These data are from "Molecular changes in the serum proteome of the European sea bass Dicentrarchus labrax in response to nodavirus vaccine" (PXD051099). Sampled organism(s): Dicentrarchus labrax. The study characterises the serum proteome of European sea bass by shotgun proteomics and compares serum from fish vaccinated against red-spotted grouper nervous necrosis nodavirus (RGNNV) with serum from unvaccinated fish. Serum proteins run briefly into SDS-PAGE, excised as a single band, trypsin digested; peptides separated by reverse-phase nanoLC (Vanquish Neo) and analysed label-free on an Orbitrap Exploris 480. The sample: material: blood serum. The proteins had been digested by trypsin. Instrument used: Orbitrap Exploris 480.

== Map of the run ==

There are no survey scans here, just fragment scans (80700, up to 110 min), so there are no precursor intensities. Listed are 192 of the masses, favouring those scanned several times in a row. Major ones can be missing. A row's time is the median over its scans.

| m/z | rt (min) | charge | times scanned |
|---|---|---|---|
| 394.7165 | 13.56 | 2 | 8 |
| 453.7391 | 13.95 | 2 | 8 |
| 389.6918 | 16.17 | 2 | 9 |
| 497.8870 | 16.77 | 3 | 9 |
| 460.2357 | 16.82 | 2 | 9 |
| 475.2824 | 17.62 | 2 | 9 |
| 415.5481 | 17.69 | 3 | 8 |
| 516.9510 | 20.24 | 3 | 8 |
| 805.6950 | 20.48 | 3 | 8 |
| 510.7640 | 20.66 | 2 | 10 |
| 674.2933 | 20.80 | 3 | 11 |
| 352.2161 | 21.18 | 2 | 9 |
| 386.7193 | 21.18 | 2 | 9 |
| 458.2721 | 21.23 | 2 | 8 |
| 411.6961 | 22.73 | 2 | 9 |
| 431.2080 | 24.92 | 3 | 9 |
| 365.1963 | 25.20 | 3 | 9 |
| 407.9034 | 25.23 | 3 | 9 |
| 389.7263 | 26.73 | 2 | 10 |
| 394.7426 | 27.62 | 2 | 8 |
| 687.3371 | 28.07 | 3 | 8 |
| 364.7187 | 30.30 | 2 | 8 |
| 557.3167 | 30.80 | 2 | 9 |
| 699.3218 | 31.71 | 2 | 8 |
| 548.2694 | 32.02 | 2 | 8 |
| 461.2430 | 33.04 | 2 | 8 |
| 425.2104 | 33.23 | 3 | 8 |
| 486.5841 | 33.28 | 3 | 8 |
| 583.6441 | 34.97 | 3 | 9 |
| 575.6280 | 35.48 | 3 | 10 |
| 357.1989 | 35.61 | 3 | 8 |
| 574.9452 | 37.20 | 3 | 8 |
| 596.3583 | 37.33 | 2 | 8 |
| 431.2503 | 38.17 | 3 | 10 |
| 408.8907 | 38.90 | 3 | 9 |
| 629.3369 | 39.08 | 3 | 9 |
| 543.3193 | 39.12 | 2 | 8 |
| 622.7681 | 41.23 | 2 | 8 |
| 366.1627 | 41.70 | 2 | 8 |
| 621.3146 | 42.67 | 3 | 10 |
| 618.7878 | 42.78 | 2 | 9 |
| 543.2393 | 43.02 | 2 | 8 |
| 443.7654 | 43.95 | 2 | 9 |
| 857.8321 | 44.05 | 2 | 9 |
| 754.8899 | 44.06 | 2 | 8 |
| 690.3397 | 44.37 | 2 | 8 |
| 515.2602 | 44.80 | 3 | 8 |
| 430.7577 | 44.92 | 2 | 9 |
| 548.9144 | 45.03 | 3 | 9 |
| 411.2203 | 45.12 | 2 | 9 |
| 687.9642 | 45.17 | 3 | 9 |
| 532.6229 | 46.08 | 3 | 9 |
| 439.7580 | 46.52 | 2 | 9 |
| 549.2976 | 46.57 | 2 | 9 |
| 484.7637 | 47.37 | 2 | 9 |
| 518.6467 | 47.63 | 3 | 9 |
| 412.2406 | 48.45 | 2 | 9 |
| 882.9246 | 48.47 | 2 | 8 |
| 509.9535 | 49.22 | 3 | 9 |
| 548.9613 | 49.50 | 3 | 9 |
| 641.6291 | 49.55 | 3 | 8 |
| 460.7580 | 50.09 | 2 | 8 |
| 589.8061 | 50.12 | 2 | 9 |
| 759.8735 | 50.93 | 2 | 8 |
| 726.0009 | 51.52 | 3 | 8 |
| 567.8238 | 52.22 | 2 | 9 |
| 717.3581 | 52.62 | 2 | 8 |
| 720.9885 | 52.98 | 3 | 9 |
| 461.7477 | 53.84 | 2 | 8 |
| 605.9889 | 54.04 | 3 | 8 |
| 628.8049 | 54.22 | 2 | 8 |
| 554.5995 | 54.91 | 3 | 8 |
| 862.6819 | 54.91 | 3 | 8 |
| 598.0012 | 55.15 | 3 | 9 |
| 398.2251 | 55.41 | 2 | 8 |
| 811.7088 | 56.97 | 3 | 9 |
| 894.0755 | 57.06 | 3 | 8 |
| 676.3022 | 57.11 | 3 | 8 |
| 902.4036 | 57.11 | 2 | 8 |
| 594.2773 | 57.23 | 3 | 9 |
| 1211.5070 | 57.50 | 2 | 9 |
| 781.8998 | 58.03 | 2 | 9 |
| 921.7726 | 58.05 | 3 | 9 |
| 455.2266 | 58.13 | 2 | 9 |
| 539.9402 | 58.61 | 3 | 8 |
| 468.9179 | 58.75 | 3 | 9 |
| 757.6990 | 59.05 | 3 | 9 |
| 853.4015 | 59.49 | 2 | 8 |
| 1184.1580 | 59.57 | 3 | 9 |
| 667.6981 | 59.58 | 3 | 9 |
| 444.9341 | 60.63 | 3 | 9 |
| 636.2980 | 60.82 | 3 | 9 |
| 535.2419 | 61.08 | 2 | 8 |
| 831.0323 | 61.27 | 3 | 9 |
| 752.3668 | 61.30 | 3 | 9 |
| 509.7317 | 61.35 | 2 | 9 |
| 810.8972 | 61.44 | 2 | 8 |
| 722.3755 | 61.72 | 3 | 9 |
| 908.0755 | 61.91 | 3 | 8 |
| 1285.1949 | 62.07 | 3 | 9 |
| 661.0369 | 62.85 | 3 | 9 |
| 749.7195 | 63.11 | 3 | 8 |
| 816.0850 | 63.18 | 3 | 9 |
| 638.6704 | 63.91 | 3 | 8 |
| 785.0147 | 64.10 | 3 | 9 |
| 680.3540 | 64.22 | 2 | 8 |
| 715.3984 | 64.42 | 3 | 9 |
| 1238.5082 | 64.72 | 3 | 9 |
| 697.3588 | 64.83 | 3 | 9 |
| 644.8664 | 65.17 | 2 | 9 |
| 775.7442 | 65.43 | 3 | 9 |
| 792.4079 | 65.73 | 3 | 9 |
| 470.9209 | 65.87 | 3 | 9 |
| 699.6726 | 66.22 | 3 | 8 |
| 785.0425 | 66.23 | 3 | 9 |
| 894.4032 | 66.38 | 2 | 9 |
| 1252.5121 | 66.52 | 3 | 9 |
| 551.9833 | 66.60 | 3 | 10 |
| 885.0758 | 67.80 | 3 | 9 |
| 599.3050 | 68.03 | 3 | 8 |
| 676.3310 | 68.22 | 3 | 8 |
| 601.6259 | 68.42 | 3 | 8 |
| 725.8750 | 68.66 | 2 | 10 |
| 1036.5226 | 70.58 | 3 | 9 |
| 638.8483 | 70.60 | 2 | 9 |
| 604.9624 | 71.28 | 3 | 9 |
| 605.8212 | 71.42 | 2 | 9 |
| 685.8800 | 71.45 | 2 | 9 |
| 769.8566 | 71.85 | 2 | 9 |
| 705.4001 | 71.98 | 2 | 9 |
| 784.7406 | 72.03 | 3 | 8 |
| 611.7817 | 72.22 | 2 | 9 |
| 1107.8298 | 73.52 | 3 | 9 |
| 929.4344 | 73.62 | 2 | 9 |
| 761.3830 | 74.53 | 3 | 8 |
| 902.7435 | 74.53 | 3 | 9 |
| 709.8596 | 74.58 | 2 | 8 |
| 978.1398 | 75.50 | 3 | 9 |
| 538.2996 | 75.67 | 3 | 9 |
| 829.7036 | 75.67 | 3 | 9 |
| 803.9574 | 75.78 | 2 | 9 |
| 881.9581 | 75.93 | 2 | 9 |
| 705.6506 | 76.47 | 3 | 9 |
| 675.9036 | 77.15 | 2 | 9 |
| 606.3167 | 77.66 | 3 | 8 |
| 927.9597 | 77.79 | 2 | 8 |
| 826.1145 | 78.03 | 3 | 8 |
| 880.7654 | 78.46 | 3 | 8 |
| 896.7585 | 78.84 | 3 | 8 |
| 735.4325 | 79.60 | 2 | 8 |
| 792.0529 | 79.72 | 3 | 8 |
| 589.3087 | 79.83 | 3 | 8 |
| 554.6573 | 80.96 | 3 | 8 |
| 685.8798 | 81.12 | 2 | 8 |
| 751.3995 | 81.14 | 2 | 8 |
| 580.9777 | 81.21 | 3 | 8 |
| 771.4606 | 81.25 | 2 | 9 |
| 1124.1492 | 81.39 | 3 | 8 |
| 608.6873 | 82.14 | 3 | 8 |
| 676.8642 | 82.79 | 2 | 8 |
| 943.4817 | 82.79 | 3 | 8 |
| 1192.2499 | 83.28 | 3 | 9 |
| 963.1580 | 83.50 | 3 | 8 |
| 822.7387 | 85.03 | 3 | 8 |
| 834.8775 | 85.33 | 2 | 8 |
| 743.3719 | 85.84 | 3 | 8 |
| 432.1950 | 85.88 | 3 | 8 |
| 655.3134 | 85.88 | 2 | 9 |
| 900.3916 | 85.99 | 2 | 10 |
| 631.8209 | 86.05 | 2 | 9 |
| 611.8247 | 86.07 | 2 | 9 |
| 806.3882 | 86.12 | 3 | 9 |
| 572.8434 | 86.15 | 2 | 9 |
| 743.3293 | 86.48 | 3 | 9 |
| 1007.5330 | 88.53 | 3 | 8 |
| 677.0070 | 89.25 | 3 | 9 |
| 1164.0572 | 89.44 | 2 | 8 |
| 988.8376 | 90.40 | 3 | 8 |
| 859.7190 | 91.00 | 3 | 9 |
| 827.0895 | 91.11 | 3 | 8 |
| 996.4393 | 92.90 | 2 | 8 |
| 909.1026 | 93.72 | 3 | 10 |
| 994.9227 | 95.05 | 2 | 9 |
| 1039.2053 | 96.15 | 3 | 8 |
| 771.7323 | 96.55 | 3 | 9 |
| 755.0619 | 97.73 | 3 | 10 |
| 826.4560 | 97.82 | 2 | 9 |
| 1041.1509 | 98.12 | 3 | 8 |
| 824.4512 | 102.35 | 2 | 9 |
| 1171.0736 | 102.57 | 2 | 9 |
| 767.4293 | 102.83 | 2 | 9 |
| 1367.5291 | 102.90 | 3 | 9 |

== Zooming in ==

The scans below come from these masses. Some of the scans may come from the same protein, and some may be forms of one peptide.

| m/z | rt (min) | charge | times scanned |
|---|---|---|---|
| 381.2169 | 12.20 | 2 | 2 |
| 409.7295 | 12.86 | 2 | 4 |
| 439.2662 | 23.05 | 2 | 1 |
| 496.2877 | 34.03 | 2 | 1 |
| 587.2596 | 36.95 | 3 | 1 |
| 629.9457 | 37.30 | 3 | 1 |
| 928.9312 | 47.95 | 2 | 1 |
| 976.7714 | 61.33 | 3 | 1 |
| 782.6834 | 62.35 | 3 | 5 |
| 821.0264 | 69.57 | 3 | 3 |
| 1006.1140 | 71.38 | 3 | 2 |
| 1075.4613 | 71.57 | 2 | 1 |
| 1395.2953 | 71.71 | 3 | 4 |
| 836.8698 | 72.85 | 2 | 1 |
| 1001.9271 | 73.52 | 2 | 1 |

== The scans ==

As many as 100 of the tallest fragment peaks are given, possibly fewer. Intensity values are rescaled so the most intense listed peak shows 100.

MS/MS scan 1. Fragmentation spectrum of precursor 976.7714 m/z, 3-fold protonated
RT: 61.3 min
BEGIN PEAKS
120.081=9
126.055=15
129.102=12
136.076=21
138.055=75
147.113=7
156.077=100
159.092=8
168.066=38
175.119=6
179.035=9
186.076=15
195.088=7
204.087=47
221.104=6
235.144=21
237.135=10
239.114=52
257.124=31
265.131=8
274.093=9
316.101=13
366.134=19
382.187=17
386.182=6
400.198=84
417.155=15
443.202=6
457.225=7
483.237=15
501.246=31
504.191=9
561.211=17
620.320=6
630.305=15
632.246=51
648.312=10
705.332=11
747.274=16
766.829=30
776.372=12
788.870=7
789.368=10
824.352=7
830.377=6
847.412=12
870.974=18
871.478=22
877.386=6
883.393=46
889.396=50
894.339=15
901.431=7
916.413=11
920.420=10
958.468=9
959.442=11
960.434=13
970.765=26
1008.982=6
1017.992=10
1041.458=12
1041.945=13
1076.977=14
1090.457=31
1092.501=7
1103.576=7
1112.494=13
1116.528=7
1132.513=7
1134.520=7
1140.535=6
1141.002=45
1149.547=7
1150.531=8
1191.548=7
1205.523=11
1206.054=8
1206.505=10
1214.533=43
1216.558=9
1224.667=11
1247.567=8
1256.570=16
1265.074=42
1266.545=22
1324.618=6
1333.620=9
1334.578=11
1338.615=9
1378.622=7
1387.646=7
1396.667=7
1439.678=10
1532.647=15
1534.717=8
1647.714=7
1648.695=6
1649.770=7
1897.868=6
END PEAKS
Explained peaks: y1+ at 156.077; b3+ at 400.198; y2-H2O+ at 239.114; y6+ at 632.246; y25+++ at 889.396; y22++ at 1141.002; y23++ at 1214.533; y24++ at 1265.074; y10+ at 1090.457; y2+ at 257.124; b4+ at 501.246; y14++ at 766.829; precursor-H2O+++ at 970.765; immonium Y at 136.076; a2+ at 235.144; b3-H2O+ at 382.187; y5+ at 561.211; y7+ at 747.274; b24++ at 1256.570; b5-H2O+ at 630.305; y8+ at 894.339; b4-H2O+ at 483.237; y14+ at 1532.647; y3+ at 417.155; y20++ at 1076.977; y21++ at 1112.494; b7+ at 776.372; y19++ at 1041.458; b8+ at 847.412; y23-H2O++ at 1205.523; b6+ at 705.332; b18-H2O++ at 959.442; y17++ at 916.413; b19++ at 1017.992; b5+ at 648.312; VH internal at 237.135; immonium F at 120.081; y4+ at 504.191; b11-H2O+ at 1150.531; b24-H2O++ at 1247.567; b13+ at 1396.667; y15++ at 824.352; y15+ at 1647.714; b13-H2O+ at 1378.622; a5+ at 620.320; b19-H2O++ at 1008.982; HTFG internal at 443.202; HTF internal at 386.182; b21-NH3++ at 1140.535
Peptide matches:
* YVHTFGAAYSAIDGNRDPVFDAGSC(+57.02)TH: 0.99

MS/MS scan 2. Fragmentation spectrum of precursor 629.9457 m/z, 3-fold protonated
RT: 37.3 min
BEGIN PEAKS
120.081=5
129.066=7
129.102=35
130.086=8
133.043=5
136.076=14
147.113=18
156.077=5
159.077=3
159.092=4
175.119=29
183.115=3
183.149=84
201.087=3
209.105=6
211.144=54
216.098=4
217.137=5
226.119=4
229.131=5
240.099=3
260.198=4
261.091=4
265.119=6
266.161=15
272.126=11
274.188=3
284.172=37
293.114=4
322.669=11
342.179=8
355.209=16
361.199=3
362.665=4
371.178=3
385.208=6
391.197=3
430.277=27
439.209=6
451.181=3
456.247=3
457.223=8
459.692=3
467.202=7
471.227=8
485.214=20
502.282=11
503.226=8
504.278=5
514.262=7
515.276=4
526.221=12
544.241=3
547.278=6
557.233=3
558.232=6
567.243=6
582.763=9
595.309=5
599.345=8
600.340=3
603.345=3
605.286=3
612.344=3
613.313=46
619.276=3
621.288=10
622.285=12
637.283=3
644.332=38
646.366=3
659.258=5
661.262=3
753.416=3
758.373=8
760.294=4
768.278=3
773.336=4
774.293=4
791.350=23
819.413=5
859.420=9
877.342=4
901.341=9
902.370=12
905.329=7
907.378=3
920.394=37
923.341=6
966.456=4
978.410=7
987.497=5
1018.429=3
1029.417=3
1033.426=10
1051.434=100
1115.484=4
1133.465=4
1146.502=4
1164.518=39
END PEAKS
Explained peaks: y4+ at 644.332; y1+ at 175.119; y4++ at 322.669; b9+ at 901.341; y6+ at 859.420; y5+ at 758.373; b2+ at 129.066; y3+ at 547.278; immonium C(cam) at 133.043; immonium W at 159.092; b3+ at 216.098; y2+ at 361.199; b10+ at 1029.417; y5-NH3++ at 371.178; b9++ at 451.181
Peptide matches:
* AGSC(+57.02)THSAEQTNPWWR: 0.90

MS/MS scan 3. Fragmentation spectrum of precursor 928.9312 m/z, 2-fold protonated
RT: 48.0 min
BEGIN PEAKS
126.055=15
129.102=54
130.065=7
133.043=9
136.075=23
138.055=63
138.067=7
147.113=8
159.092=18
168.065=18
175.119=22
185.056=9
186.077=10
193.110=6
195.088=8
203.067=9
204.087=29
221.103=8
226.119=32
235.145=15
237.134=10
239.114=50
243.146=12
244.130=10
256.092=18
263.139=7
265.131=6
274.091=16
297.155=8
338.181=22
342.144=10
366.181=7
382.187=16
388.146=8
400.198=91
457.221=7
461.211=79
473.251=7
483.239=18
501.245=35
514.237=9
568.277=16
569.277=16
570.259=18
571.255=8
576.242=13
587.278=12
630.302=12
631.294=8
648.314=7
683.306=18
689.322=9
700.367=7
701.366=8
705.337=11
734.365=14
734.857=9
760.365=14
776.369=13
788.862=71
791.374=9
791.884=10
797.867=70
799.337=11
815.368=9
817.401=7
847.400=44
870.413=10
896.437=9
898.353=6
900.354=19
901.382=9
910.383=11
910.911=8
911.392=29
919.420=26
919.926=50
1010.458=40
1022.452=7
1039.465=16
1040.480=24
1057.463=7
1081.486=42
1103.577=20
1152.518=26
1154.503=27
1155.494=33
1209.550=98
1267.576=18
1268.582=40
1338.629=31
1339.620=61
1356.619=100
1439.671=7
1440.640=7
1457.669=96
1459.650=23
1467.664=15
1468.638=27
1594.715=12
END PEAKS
Relative to scan 1, the neutral mass is about 1071.44 Da lighter. The peaks in common include scan 1's b3+, b4+, b5+, b6+, b7+ and b8+. Shifted by that mass: scan 1's y14+ to 461.211 (y4+ here).
Explained peaks: y13+ at 1356.619; y12+ at 1209.550; y14+ at 1457.669; b3+ at 400.198; y4+ at 461.211; y15-H2O++ at 788.862; y15++ at 797.867; precursor-H2O++ at 919.926; HT internal at 239.114; b8+ at 847.400; y10+ at 1081.486; b4+ at 501.245; y11+ at 1152.518; immonium Y at 136.075; VHT internal at 338.181; b4-H2O+ at 483.239; b3-H2O+ at 382.187; a2+ at 235.145; y7+ at 760.365; y5+ at 576.242; b7+ at 776.369; b5-H2O+ at 630.302; y15+ at 1594.715; b6+ at 705.337; VH internal at 237.134; y6+ at 689.322; HT-H2O internal at 221.103; a4+ at 473.251; b5+ at 648.314; y14-H2O+ at 1439.671; y14-NH3+ at 1440.640; b2+ at 263.139
Peptide matches:
* YVHTFGAAYSAIDGNRD: 0.99

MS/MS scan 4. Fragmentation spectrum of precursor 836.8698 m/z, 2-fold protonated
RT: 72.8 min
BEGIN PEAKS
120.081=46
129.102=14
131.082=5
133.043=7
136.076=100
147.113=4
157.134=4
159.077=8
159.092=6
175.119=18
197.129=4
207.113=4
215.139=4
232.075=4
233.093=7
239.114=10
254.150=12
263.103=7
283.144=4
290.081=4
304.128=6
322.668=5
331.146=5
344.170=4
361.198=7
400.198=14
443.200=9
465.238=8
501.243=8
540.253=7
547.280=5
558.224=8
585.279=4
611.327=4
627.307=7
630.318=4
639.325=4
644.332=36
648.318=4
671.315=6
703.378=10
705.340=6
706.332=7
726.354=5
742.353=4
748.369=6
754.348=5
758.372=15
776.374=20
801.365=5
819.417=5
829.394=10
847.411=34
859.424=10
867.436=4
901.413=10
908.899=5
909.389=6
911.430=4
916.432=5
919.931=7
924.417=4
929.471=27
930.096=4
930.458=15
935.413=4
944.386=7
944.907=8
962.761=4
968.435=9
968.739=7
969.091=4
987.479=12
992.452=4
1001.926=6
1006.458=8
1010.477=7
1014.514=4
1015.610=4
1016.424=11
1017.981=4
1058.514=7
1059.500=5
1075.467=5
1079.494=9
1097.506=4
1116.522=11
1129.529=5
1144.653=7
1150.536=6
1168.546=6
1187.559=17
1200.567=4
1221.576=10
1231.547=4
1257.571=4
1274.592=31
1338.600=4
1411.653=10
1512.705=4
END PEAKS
Against scan 2, this peptide measures about 215.09 Da lighter. The peaks in common include that scan's y1+, y2+, y3+, y4+, y5+ and y6+.
Explained peaks: y4+ at 644.332; y10+ at 1274.592; y1+ at 175.119; y9+ at 1187.559; y5+ at 758.372; y7+ at 987.479; y8+ at 1116.522; y11+ at 1411.653; y6+ at 859.424; a1+ at 133.043; y2+ at 361.198; y4-NH3+ at 627.307; y11++ at 706.332; immonium W at 159.092; y3+ at 547.280; y10-NH3+ at 1257.571; y2-NH3+ at 344.170; y9-H2O++ at 585.279; y12+ at 1512.705
Peptide matches:
* C(+57.02)THSAEQTNPWWR: 0.99

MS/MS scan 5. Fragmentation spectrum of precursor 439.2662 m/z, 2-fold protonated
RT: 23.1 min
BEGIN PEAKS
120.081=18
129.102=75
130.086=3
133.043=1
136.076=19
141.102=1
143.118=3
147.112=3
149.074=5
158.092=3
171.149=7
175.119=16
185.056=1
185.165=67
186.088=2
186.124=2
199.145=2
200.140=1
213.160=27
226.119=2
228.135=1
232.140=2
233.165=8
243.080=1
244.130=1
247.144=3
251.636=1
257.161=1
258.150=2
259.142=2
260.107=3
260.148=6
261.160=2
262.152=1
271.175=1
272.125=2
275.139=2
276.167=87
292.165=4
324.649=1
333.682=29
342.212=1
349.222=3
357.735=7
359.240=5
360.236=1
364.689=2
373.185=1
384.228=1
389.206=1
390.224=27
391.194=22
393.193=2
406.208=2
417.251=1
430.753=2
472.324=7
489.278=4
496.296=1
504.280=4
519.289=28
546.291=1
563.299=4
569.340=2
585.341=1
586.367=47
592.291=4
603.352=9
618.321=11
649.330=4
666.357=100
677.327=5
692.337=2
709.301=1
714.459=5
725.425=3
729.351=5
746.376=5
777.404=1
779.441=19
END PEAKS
Explained peaks: y5+ at 586.367; b4+ at 519.289; immonium Y at 136.076; y1+ at 175.119; y6++ at 357.735; y4+ at 472.324; b4++ at 260.148; y3+ at 359.240; y6+ at 714.459; b2+ at 292.165; y1-NH3+ at 158.092; y6-NH3++ at 349.222; y5-NH3+ at 569.340; b3+ at 406.208; b2-NH3+ at 275.139; precursor-NH3++ at 430.753; b4-NH3++ at 251.636; y2-NH3+ at 271.175; y3-NH3+ at 342.212
Peptide matches:
* YKNLALR: 0.95

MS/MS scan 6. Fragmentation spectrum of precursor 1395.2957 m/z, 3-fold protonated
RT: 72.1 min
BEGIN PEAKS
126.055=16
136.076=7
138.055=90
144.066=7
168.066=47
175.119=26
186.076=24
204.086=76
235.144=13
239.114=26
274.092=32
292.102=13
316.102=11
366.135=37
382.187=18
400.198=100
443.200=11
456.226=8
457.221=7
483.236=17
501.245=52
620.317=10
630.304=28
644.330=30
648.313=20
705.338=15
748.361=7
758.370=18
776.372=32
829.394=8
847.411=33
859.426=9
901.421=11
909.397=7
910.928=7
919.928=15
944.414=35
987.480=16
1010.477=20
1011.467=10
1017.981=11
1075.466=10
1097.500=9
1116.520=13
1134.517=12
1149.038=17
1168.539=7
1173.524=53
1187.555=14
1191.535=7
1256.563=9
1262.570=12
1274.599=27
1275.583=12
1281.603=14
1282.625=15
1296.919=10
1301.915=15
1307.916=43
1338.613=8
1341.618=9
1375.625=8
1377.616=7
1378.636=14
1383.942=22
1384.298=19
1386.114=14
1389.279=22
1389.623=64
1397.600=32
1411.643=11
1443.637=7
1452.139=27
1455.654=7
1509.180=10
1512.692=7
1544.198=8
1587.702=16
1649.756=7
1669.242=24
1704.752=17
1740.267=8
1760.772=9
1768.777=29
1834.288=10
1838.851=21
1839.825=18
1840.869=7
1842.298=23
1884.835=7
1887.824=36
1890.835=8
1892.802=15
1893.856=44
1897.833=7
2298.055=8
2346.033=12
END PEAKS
Compared with scan 1, this peptide measures about 1255.57 Da heavier. The peaks in common include that scan's b3+, b4+, b5+, b6+, b7+, b8+, b19++ and b24++. Moved by the same mass, divided by the ion's charge: that scan's y1+ to 1411.643 (y11+ here), y2+ to 1512.692 (y12+ here), y6+ to 1887.824 (y16+ here), y10+ to 2346.033 (y20+ here), y15++ to 1452.139 (y25++ here).
Explained peaks: b3+ at 400.198; precursor-NH3+++ at 1389.623; y20++ at 1173.524; b4+ at 501.245; y35+++ at 1307.916; y16+ at 1887.824; y16++ at 944.414; b8+ at 847.411; b7+ at 776.372; y4+ at 644.330; y32++ at 1768.777; b5-H2O+ at 630.304; y25++ at 1452.139; y10+ at 1274.599; y1+ at 175.119; HT internal at 239.114; y29++ at 1669.242; y33++ at 1842.298; precursor-H2O+++ at 1389.279; b17+ at 1838.851; b9+ at 1010.477; b5+ at 648.313; b3-H2O+ at 382.187; y5+ at 758.370; b4-H2O+ at 483.236; y30++ at 1704.752; b21++ at 1149.038; y28++ at 1587.702; y7+ at 987.480; b17++ at 919.928; b6+ at 705.338; b13-H2O+ at 1378.636; y9+ at 1187.555; y24-NH3++ at 1386.114; b12+ at 1281.603; a2+ at 235.144; y8+ at 1116.520; y20+ at 2346.033; b19++ at 1017.981; HTFG internal at 443.200; y11+ at 1411.643; y18++ at 1075.466; a5+ at 620.317; b24++ at 1256.563; y6+ at 859.426; b10+ at 1097.500; y31++ at 1740.267; b8-H2O+ at 829.394; y27++ at 1544.198; y25-NH3++ at 1443.637; b17-H2O++ at 910.928; y12+ at 1512.692; b27++ at 1455.654; immonium Y at 136.076; b11+ at 1168.539
Peptide matches:
* YVHTFGAAYSAIDGNRDPVFDAGSC(+57.02)THSAEQTNPWWR: 0.99

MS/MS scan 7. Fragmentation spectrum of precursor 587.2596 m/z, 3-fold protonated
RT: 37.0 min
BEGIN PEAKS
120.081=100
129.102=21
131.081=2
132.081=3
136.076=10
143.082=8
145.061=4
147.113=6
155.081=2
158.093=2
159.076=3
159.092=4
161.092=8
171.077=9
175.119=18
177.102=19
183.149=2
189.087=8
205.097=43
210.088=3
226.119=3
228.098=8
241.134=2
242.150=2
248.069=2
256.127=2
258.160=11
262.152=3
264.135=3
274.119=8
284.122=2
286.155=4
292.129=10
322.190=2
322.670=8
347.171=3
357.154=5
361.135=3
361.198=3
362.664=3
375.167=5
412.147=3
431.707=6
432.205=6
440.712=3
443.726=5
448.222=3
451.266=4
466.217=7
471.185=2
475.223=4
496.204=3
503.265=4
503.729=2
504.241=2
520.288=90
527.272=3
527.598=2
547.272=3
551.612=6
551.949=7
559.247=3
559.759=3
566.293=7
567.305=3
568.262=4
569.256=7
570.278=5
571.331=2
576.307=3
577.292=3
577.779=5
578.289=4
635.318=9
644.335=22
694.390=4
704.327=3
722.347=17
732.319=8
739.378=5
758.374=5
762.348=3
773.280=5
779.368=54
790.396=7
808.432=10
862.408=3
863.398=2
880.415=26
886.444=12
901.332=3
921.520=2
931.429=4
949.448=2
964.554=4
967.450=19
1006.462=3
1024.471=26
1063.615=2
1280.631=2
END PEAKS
Relative to scan 4, this peptide measures about 87.03 Da heavier. Shared peaks include that scan's y1+, y2+, y3+, y4+ and y5+.
Explained peaks: y4+ at 644.335; y1+ at 175.119; y4++ at 322.670; b7+ at 773.280; y5+ at 758.374; immonium W at 159.092; y2+ at 361.198; y3+ at 547.272; b8+ at 901.332; y1-NH3+ at 158.093; b2+ at 248.069
Peptide matches:
* SC(+57.02)THSAEQTNPWWR: 0.80

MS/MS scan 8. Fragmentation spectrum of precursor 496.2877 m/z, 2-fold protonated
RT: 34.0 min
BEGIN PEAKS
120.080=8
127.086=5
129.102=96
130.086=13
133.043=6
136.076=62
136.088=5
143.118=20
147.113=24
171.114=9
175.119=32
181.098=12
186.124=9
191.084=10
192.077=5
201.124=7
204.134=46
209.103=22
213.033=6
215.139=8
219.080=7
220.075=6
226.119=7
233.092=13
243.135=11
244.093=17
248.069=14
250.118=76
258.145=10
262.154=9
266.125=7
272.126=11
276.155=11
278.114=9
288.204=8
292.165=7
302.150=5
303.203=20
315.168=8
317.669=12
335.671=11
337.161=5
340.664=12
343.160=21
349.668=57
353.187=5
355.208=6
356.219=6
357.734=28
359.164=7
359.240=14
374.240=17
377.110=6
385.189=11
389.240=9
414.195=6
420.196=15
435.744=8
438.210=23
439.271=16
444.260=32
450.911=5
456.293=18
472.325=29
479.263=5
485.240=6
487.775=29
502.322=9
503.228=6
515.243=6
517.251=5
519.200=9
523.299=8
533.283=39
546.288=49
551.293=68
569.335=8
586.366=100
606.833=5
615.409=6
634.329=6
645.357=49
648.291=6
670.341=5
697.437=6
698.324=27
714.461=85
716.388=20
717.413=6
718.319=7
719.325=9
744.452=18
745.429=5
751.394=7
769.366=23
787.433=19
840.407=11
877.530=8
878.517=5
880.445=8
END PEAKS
Against scan 5, this peptide measures about 114.04 Da heavier. Recurring here: scan 5's y1+, y3+, y4+, y5+, y6+ and y6++.
Explained peaks: y5+ at 586.366; y6+ at 714.461; a2+ at 250.118; immonium Y at 136.076; y1+ at 175.119; y4+ at 472.325; precursor-NH3++ at 487.775; y6++ at 357.734; y7++ at 439.271; y3+ at 359.240; b2+ at 278.114; y2+ at 288.204; y5-NH3+ at 569.335; y7+ at 877.530; y6-NH3+ at 697.437; b4-NH3+ at 503.228
Peptide matches:
* NYKNLALR: 0.99

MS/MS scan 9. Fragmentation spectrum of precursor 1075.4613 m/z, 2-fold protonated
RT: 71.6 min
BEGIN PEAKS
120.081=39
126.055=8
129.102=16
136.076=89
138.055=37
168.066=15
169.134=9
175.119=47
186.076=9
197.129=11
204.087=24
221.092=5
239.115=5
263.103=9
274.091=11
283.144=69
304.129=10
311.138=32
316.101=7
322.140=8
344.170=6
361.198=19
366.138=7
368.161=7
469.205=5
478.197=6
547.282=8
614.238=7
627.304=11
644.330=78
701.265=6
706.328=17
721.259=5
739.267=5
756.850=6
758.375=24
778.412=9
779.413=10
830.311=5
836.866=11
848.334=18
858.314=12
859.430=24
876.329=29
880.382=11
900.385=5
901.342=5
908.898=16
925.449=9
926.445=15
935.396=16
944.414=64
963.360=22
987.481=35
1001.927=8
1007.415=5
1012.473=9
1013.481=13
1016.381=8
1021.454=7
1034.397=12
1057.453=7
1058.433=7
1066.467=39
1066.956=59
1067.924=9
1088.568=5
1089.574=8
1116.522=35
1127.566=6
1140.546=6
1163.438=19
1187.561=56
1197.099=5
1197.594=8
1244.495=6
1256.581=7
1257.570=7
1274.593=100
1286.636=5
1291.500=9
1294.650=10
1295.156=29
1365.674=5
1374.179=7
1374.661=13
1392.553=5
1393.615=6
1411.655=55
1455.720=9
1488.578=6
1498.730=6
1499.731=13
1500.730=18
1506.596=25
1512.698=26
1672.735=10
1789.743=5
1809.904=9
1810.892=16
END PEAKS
Relative to scan 2, this peptide measures about 262.09 Da heavier. Shared peaks include that scan's y1+, y2+, y3+, y4+, y5+ and y6+. Moved by the same mass: that scan's b3+ to 478.197 (b5+ here), b9+ to 1163.438 (b11+ here), b10+ to 1291.500 (b12+ here).
Explained peaks: y10+ at 1274.593; y4+ at 644.330; y16++ at 944.414; precursor-NH3++ at 1066.956; y9+ at 1187.561; y11+ at 1411.655; y1+ at 175.119; precursor-H2O++ at 1066.467; immonium F at 120.081; y8+ at 1116.522; y7+ at 987.481; b8+ at 876.329; y12+ at 1512.698; b14+ at 1506.596; y5+ at 758.375; y6+ at 859.430; b9+ at 963.360; y2+ at 361.198; b11+ at 1163.438; a8+ at 848.334; y11++ at 706.328; y16-H2O++ at 935.396; y15++ at 908.898; b10+ at 1034.397; b8-H2O+ at 858.314; y13++ at 836.866; y4-NH3+ at 627.304; y14++ at 880.382; y13+ at 1672.735; b12+ at 1291.500; b2+ at 263.103; y17++ at 1001.927; b10-H2O+ at 1016.381; y3+ at 547.282; y10-NH3+ at 1257.570; y10-H2O+ at 1256.581; y12++ at 756.850; b14-H2O+ at 1488.578; y2-NH3+ at 344.170; b5+ at 478.197; b7-H2O+ at 721.259; b16+ at 1789.743; TH internal at 239.115; b13+ at 1392.553; b7+ at 739.267; y15-NH3++ at 900.385
Peptide matches:
* FDAGSC(+57.02)THSAEQTNPWWR: 0.99

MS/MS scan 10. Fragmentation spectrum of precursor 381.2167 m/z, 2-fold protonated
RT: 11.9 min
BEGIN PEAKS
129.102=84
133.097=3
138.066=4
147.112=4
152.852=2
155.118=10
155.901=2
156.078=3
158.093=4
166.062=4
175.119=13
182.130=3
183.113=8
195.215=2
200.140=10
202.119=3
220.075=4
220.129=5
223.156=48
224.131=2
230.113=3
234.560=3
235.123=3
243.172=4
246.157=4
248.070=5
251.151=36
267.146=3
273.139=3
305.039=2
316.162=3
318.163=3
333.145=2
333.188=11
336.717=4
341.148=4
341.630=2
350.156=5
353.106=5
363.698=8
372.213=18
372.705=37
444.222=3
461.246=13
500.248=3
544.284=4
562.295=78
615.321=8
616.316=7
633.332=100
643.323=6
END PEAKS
Explained peaks: y6+ at 633.332; y5+ at 562.295; precursor-NH3++ at 372.705; precursor-H2O++ at 372.213; y1+ at 175.119; y4+ at 461.246; y3+ at 333.188; b2+ at 200.140; y6-H2O+ at 615.321; b2-NH3+ at 183.113; y2+ at 246.157; y1-NH3+ at 158.093; y5-H2O+ at 544.284; y4-NH3+ at 444.222; y5-NH3++ at 273.139; TQ-CO internal at 202.119; b2-H2O+ at 182.130; TQ internal at 230.113; y3-NH3+ at 316.162
Peptide matches:
* KATQSAR: 0.99

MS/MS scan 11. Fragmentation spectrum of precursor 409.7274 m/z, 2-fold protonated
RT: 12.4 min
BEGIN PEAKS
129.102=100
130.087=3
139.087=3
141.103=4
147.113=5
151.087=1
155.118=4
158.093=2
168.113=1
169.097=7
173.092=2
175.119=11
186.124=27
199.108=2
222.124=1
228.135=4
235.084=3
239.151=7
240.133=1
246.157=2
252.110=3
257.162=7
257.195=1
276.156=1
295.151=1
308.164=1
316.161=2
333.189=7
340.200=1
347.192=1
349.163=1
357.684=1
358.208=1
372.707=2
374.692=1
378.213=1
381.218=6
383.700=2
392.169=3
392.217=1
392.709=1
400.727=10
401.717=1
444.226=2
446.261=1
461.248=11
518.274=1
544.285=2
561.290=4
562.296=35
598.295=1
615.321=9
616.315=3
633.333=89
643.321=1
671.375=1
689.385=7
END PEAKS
Compared with scan 10, this peptide measures about 57.02 Da heavier. Shared peaks include scan 10's y1+, y2+, y3+, y4+, y5+ and y6+. Shifted by that mass: that scan's b2+ to 257.162 (b3+ here).
Explained peaks: y6+ at 633.333; y5+ at 562.296; b2+ at 186.124; y4+ at 461.248; y1+ at 175.119; precursor-H2O++ at 400.727; y6-H2O+ at 615.321; b3-H2O+ at 239.151; b2-NH3+ at 169.097; b3+ at 257.162; y3+ at 333.189; y7++ at 381.218; y5-H2O+ at 544.285; y1-NH3+ at 158.093; y3-NH3+ at 316.161; y7-NH3++ at 372.707; AT internal at 173.092; y2+ at 246.157; b2-H2O+ at 168.113; y6-H2O++ at 308.164; y4-H2O++ at 222.124; b4+ at 358.208; b3-NH3+ at 240.133; b4-H2O+ at 340.200
Peptide matches:
* GKATQSAR: 0.99
Looks chimeric with: KKDVAEK (2+, m/z 409.24): y1+ at 147.113; b2+ at 257.195; y2+ at 276.156; y3+ at 347.192; y4+ at 446.261; y5+ at 561.290; b6+ at 671.375; y6+ at 689.385

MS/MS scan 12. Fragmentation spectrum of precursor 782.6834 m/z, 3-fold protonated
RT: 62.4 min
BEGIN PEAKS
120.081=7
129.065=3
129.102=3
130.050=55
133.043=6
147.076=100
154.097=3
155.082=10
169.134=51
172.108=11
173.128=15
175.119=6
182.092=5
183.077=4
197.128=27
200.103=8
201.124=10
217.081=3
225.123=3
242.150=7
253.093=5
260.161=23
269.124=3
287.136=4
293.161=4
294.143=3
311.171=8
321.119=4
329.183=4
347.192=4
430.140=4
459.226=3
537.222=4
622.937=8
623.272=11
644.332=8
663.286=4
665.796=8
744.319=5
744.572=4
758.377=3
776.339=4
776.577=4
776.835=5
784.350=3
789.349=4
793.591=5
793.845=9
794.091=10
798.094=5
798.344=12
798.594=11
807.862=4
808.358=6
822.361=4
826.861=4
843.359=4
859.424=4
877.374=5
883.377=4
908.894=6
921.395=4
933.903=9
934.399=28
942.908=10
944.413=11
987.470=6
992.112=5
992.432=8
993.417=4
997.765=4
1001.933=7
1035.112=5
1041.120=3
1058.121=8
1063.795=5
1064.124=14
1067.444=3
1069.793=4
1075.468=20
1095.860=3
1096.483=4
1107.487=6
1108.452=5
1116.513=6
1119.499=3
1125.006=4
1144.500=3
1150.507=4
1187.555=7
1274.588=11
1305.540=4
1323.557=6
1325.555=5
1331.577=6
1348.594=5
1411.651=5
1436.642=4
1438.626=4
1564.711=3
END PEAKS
Against scan 9, the neutral mass is about 196.12 Da heavier. Shared peaks include that scan's y7+, y8+, y9+, y10+, y11+, y15++, y16++ and y17++. Moved by the same mass: that scan's b2+ to 459.226 (b4+ here).
Explained peaks: a2+ at 169.134; b2+ at 197.128; y18++ at 1075.468; y10+ at 1274.588; y16++ at 944.413; y4+ at 644.332; immonium F at 120.081; y17++ at 1001.933; y9+ at 1187.555; y8+ at 1116.513; y15++ at 908.894; y1+ at 175.119; immonium C(cam) at 133.043; y7+ at 987.470; b14++ at 744.319; y11+ at 1411.651; y19++ at 1125.006; y6+ at 859.424; b16-NH3++ at 843.359; b18++ at 993.417; b4+ at 459.226; y5+ at 758.377
Peptide matches:
* PVFDAGSC(+57.02)THSAEQTNPWWR: 0.99

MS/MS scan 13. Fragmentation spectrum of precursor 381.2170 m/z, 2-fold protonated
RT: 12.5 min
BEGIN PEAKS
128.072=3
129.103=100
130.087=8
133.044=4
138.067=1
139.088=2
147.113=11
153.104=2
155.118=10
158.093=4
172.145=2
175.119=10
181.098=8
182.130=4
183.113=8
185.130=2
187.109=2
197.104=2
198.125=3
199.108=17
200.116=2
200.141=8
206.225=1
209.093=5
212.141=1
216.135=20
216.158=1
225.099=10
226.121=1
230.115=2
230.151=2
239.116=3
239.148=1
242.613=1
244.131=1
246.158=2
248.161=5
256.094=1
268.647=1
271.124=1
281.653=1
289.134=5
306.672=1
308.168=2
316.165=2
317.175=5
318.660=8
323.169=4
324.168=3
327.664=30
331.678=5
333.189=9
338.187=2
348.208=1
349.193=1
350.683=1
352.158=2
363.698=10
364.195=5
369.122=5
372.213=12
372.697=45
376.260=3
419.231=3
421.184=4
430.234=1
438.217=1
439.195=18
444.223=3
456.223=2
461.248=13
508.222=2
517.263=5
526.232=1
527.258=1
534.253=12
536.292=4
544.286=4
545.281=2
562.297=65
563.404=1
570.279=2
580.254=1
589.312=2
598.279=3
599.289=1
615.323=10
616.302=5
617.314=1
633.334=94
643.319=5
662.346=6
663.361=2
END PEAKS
Same precursor as scan 10. Shared peaks include that scan's b2+, y1+, y2+, y3+, y4+, y5+ and y6+.
Explained peaks: y6+ at 633.334; y5+ at 562.297; y4+ at 461.248; precursor-H2O++ at 372.213; y1+ at 175.119; y6-H2O+ at 615.323; y3+ at 333.189; b2+ at 200.141; b2-NH3+ at 183.113; y6-NH3+ at 616.302; y6++ at 317.175; y5-H2O+ at 544.286; y1-NH3+ at 158.093; b2-H2O+ at 182.130; y4-NH3+ at 444.223; y6-H2O++ at 308.168; TQ internal at 230.115; y3-NH3+ at 316.165; y2+ at 246.158; a2+ at 172.145; y5++ at 281.653
Peptide matches:
* KATQSAR: 0.99

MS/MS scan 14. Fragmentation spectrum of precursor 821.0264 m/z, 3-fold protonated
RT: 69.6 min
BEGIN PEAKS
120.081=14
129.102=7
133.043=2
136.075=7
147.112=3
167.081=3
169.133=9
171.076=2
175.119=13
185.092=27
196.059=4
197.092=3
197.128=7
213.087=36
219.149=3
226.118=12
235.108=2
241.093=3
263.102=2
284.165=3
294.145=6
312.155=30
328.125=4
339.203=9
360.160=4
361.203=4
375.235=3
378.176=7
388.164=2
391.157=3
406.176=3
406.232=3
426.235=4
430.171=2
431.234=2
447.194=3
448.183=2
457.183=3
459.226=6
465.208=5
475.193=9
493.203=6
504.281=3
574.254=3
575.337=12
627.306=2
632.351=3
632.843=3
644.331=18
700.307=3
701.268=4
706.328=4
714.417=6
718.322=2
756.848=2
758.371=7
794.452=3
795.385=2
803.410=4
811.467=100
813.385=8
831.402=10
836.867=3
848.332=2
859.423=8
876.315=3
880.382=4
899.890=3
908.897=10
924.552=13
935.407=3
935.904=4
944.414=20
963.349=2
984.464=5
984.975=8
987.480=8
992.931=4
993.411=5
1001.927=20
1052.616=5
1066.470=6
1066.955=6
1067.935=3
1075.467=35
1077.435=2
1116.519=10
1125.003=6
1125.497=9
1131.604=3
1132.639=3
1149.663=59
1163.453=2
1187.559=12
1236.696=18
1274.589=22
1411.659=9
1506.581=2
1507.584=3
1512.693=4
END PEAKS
Relative to scan 12, the neutral mass is about 115.03 Da heavier. The peaks in common include that scan's y9+, y10+, y11+, y15++, y16++, y17++, y18++ and y19++. Shifted by that mass: scan 12's b2+ to 312.155 (b3+ here), b4+ to 574.254 (b5+ here).
Explained peaks: b2+ at 213.087; y18++ at 1075.467; b3+ at 312.155; a2+ at 185.092; y10+ at 1274.589; y16++ at 944.414; y17++ at 1001.927; y4+ at 644.331; immonium F at 120.081; y1+ at 175.119; y9+ at 1187.559; y15++ at 908.897; y8+ at 1116.519; PV-CO internal at 169.133; y11+ at 1411.659; y19++ iso1 at 1125.497; y7+ at 987.480; y6+ at 859.423; PV internal at 197.128; y5+ at 758.371; y18-NH3++ at 1066.955; b4+ at 459.226; y18-H2O++ at 1066.470; y19++ at 1125.003; b3-H2O+ at 294.145; y17-NH3++ at 993.411; y16-NH3++ at 935.904; y11++ at 706.328; y12+ at 1512.693; y14++ at 880.382; y2+ at 361.203; y17-H2O++ at 992.931; y15-H2O++ at 899.890; a3+ at 284.165; y16-H2O++ at 935.407; y13++ at 836.867; b5+ at 574.254; FD internal at 263.102; immonium C(cam) at 133.043; y4-NH3+ at 627.306; y12++ at 756.848; FD-CO internal at 235.108
Peptide matches:
* DPVFDAGSC(+57.02)THSAEQTNPWWR: 0.99
Looks chimeric with: GGSGFSPQLPPIETVR (2+, m/z 821.43): y3+ at 375.235; b6+ at 493.203; y4+ at 504.281; y6+ at 714.417; y7+ at 811.467; b9+ at 831.402; y8+ at 924.552; y9+ at 1052.616; y10+ at 1149.663; y11+ at 1236.696

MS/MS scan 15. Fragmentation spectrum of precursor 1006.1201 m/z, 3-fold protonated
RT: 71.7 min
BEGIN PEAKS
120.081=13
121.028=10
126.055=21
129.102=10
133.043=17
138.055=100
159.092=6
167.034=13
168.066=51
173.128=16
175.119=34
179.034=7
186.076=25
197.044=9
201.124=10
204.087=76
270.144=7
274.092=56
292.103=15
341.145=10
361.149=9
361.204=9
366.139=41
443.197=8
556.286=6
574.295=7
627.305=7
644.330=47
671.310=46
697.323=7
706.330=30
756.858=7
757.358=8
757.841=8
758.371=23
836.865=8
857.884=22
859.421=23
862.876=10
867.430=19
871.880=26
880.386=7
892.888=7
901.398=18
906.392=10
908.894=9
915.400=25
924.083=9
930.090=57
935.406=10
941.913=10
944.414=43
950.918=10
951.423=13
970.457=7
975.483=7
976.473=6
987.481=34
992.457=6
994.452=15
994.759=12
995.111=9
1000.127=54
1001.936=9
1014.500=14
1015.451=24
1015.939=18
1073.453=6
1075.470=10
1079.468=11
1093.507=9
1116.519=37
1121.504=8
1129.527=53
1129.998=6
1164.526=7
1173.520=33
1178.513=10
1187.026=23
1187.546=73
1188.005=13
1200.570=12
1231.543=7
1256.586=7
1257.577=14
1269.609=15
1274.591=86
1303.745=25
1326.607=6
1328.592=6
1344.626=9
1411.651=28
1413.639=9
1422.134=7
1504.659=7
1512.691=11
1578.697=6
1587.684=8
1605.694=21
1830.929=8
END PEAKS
Against scan 14, the neutral mass is about 555.28 Da heavier. Shared peaks include scan 14's y12+, y12++, y13++, y14++, y15++, y16++, y17++ and y18++. Moved by the same mass: scan 14's b3+ to 867.430 (b8+ here), b4+ to 1014.500 (b9+ here), b5+ to 1129.527 (b10+ here).
Explained peaks: y10+ at 1274.591; y9+ at 1187.546; precursor-H2O+++ at 1000.127; b10+ at 1129.527; y4+ at 644.330; b6+ at 671.310; y16++ at 944.414; y8+ at 1116.519; y1+ at 175.119; y7+ at 987.481; y20++ at 1173.520; y11++ at 706.330; y11+ at 1411.651; b16++ at 871.880; b17++ at 915.400; b19++ at 1015.451; b22++ at 1187.026; y5+ at 758.371; y6+ at 859.421; b15+ at 1605.694; b8+ at 867.430; immonium C(cam) at 133.043; b12+ at 1257.577; b9+ at 1014.500; b18++ iso1 at 951.423; immonium F at 120.081; b11+ at 1200.570; b20++ at 1079.468; y12+ at 1512.691; a2+ at 201.124; b18++ at 950.918; b16-H2O++ at 862.876; b17-H2O++ at 906.392; b18-H2O++ at 941.913; b22-NH3++ at 1178.513; y16-H2O++ at 935.406; y18++ at 1075.470; y15++ at 908.894; b13+ at 1344.626; y17++ at 1001.936; y2+ at 361.204; b15-H2O+ at 1587.684; DGNR internal at 443.197; y13++ at 836.865; y12++ iso1 at 757.358; y20-H2O++ at 1164.526; b14+ at 1504.659; y7-NH3+ at 970.457; y12++ at 756.858; y11-H2O++ at 697.323; y4-NH3+ at 627.305; y14++ at 880.386; y10-H2O+ at 1256.586; b24++ at 1328.592; b13-H2O+ at 1326.607; b21++ at 1129.998; immonium W at 159.092; b5+ at 556.286
Peptide matches:
* IDGNRDPVFDAGSC(+57.02)THSAEQTNPWWR: 0.99

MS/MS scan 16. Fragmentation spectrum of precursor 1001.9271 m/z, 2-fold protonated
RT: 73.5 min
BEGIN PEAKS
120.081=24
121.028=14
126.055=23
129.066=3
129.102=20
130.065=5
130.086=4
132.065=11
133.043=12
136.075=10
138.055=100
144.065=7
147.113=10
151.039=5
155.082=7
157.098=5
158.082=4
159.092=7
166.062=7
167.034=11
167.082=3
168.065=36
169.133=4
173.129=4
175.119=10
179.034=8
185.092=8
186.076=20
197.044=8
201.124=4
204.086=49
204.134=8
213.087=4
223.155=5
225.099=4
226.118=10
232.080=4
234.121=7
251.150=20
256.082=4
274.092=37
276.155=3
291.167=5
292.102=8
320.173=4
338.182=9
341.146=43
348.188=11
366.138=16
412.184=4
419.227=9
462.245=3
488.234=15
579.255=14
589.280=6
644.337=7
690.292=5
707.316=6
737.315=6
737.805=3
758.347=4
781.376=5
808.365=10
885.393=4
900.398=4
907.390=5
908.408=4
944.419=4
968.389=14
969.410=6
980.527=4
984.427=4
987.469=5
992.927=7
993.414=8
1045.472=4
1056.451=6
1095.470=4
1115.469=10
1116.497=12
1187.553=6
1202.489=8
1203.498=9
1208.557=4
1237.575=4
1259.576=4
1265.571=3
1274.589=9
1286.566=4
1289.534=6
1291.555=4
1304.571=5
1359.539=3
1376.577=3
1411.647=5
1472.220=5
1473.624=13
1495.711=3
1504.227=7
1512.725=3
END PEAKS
Compared with scan 9, this peptide measures about 147.07 Da lighter. Shared peaks include that scan's y1+, y4+, y7+, y9+, y10+, y11+, y12+ and y16++. Moved by the same mass: scan 9's b14+ to 1359.539 (b13+ here).
Explained peaks: immonium C(cam) at 133.043; y1+ at 175.119; y10+ at 1274.589; precursor-NH3++ at 993.414; precursor-H2O++ at 992.927; y4+ at 644.337; immonium W at 159.092; y9+ at 1187.553; y11+ at 1411.647; y7+ at 987.469; y16++ at 944.419; y15-NH3++ at 900.398; y12+ at 1512.725; b13+ at 1359.539
Peptide matches:
* DAGSC(+57.02)THSAEQTNPWWR: 0.55

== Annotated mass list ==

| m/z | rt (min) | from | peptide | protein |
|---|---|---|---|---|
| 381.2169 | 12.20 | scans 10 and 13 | KATQSAR | Fucose binding lectin (B5AXH0) |
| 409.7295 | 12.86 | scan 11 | GKATQSAR | Fucose binding lectin (B5AXH0) |
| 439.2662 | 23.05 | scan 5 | YKNLALR | Fucose binding lectin (B5AXH0) |
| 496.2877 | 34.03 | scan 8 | NYKNLALR | Fucose binding lectin (B5AXH0) |
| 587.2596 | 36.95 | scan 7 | SC(+57.02)THSAEQTNPWWR (uncertain) | Fucose binding lectin (B5AXH0), if the peptide is right |
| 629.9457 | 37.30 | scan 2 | AGSC(+57.02)THSAEQTNPWWR | Fucose binding lectin (B5AXH0) |
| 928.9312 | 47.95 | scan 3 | YVHTFGAAYSAIDGNRD | Fucose binding lectin (B5AXH0) |
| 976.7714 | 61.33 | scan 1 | YVHTFGAAYSAIDGNRDPVFDAGSC(+57.02)TH | Fucose binding lectin (B5AXH0) |
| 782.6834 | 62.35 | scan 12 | PVFDAGSC(+57.02)THSAEQTNPWWR | Fucose binding lectin (B5AXH0) |
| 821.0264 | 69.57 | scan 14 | DPVFDAGSC(+57.02)THSAEQTNPWWR | Fucose binding lectin (B5AXH0) |
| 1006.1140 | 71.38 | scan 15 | IDGNRDPVFDAGSC(+57.02)THSAEQTNPWWR | Fucose binding lectin (B5AXH0) |
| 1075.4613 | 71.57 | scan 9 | FDAGSC(+57.02)THSAEQTNPWWR | Fucose binding lectin (B5AXH0) |
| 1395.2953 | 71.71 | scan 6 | YVHTFGAAYSAIDGNRDPVFDAGSC(+57.02)THSAEQTNPWWR | Fucose binding lectin (B5AXH0) |
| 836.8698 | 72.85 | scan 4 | C(+57.02)THSAEQTNPWWR | Fucose binding lectin (B5AXH0) |
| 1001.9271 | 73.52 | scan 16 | DAGSC(+57.02)THSAEQTNPWWR (uncertain) | Fucose binding lectin (B5AXH0), if the peptide is right |

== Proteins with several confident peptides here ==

- Scans 1, 2, 3, 4, 5, 6, 8, 9, 10, 11, 12, 13, 14 and 15: 13 peptides of Fucose binding lectin (B5AXH0). These scans cover residues 20-72 of its 311 residues. Scans 7 and 16 may belong here too.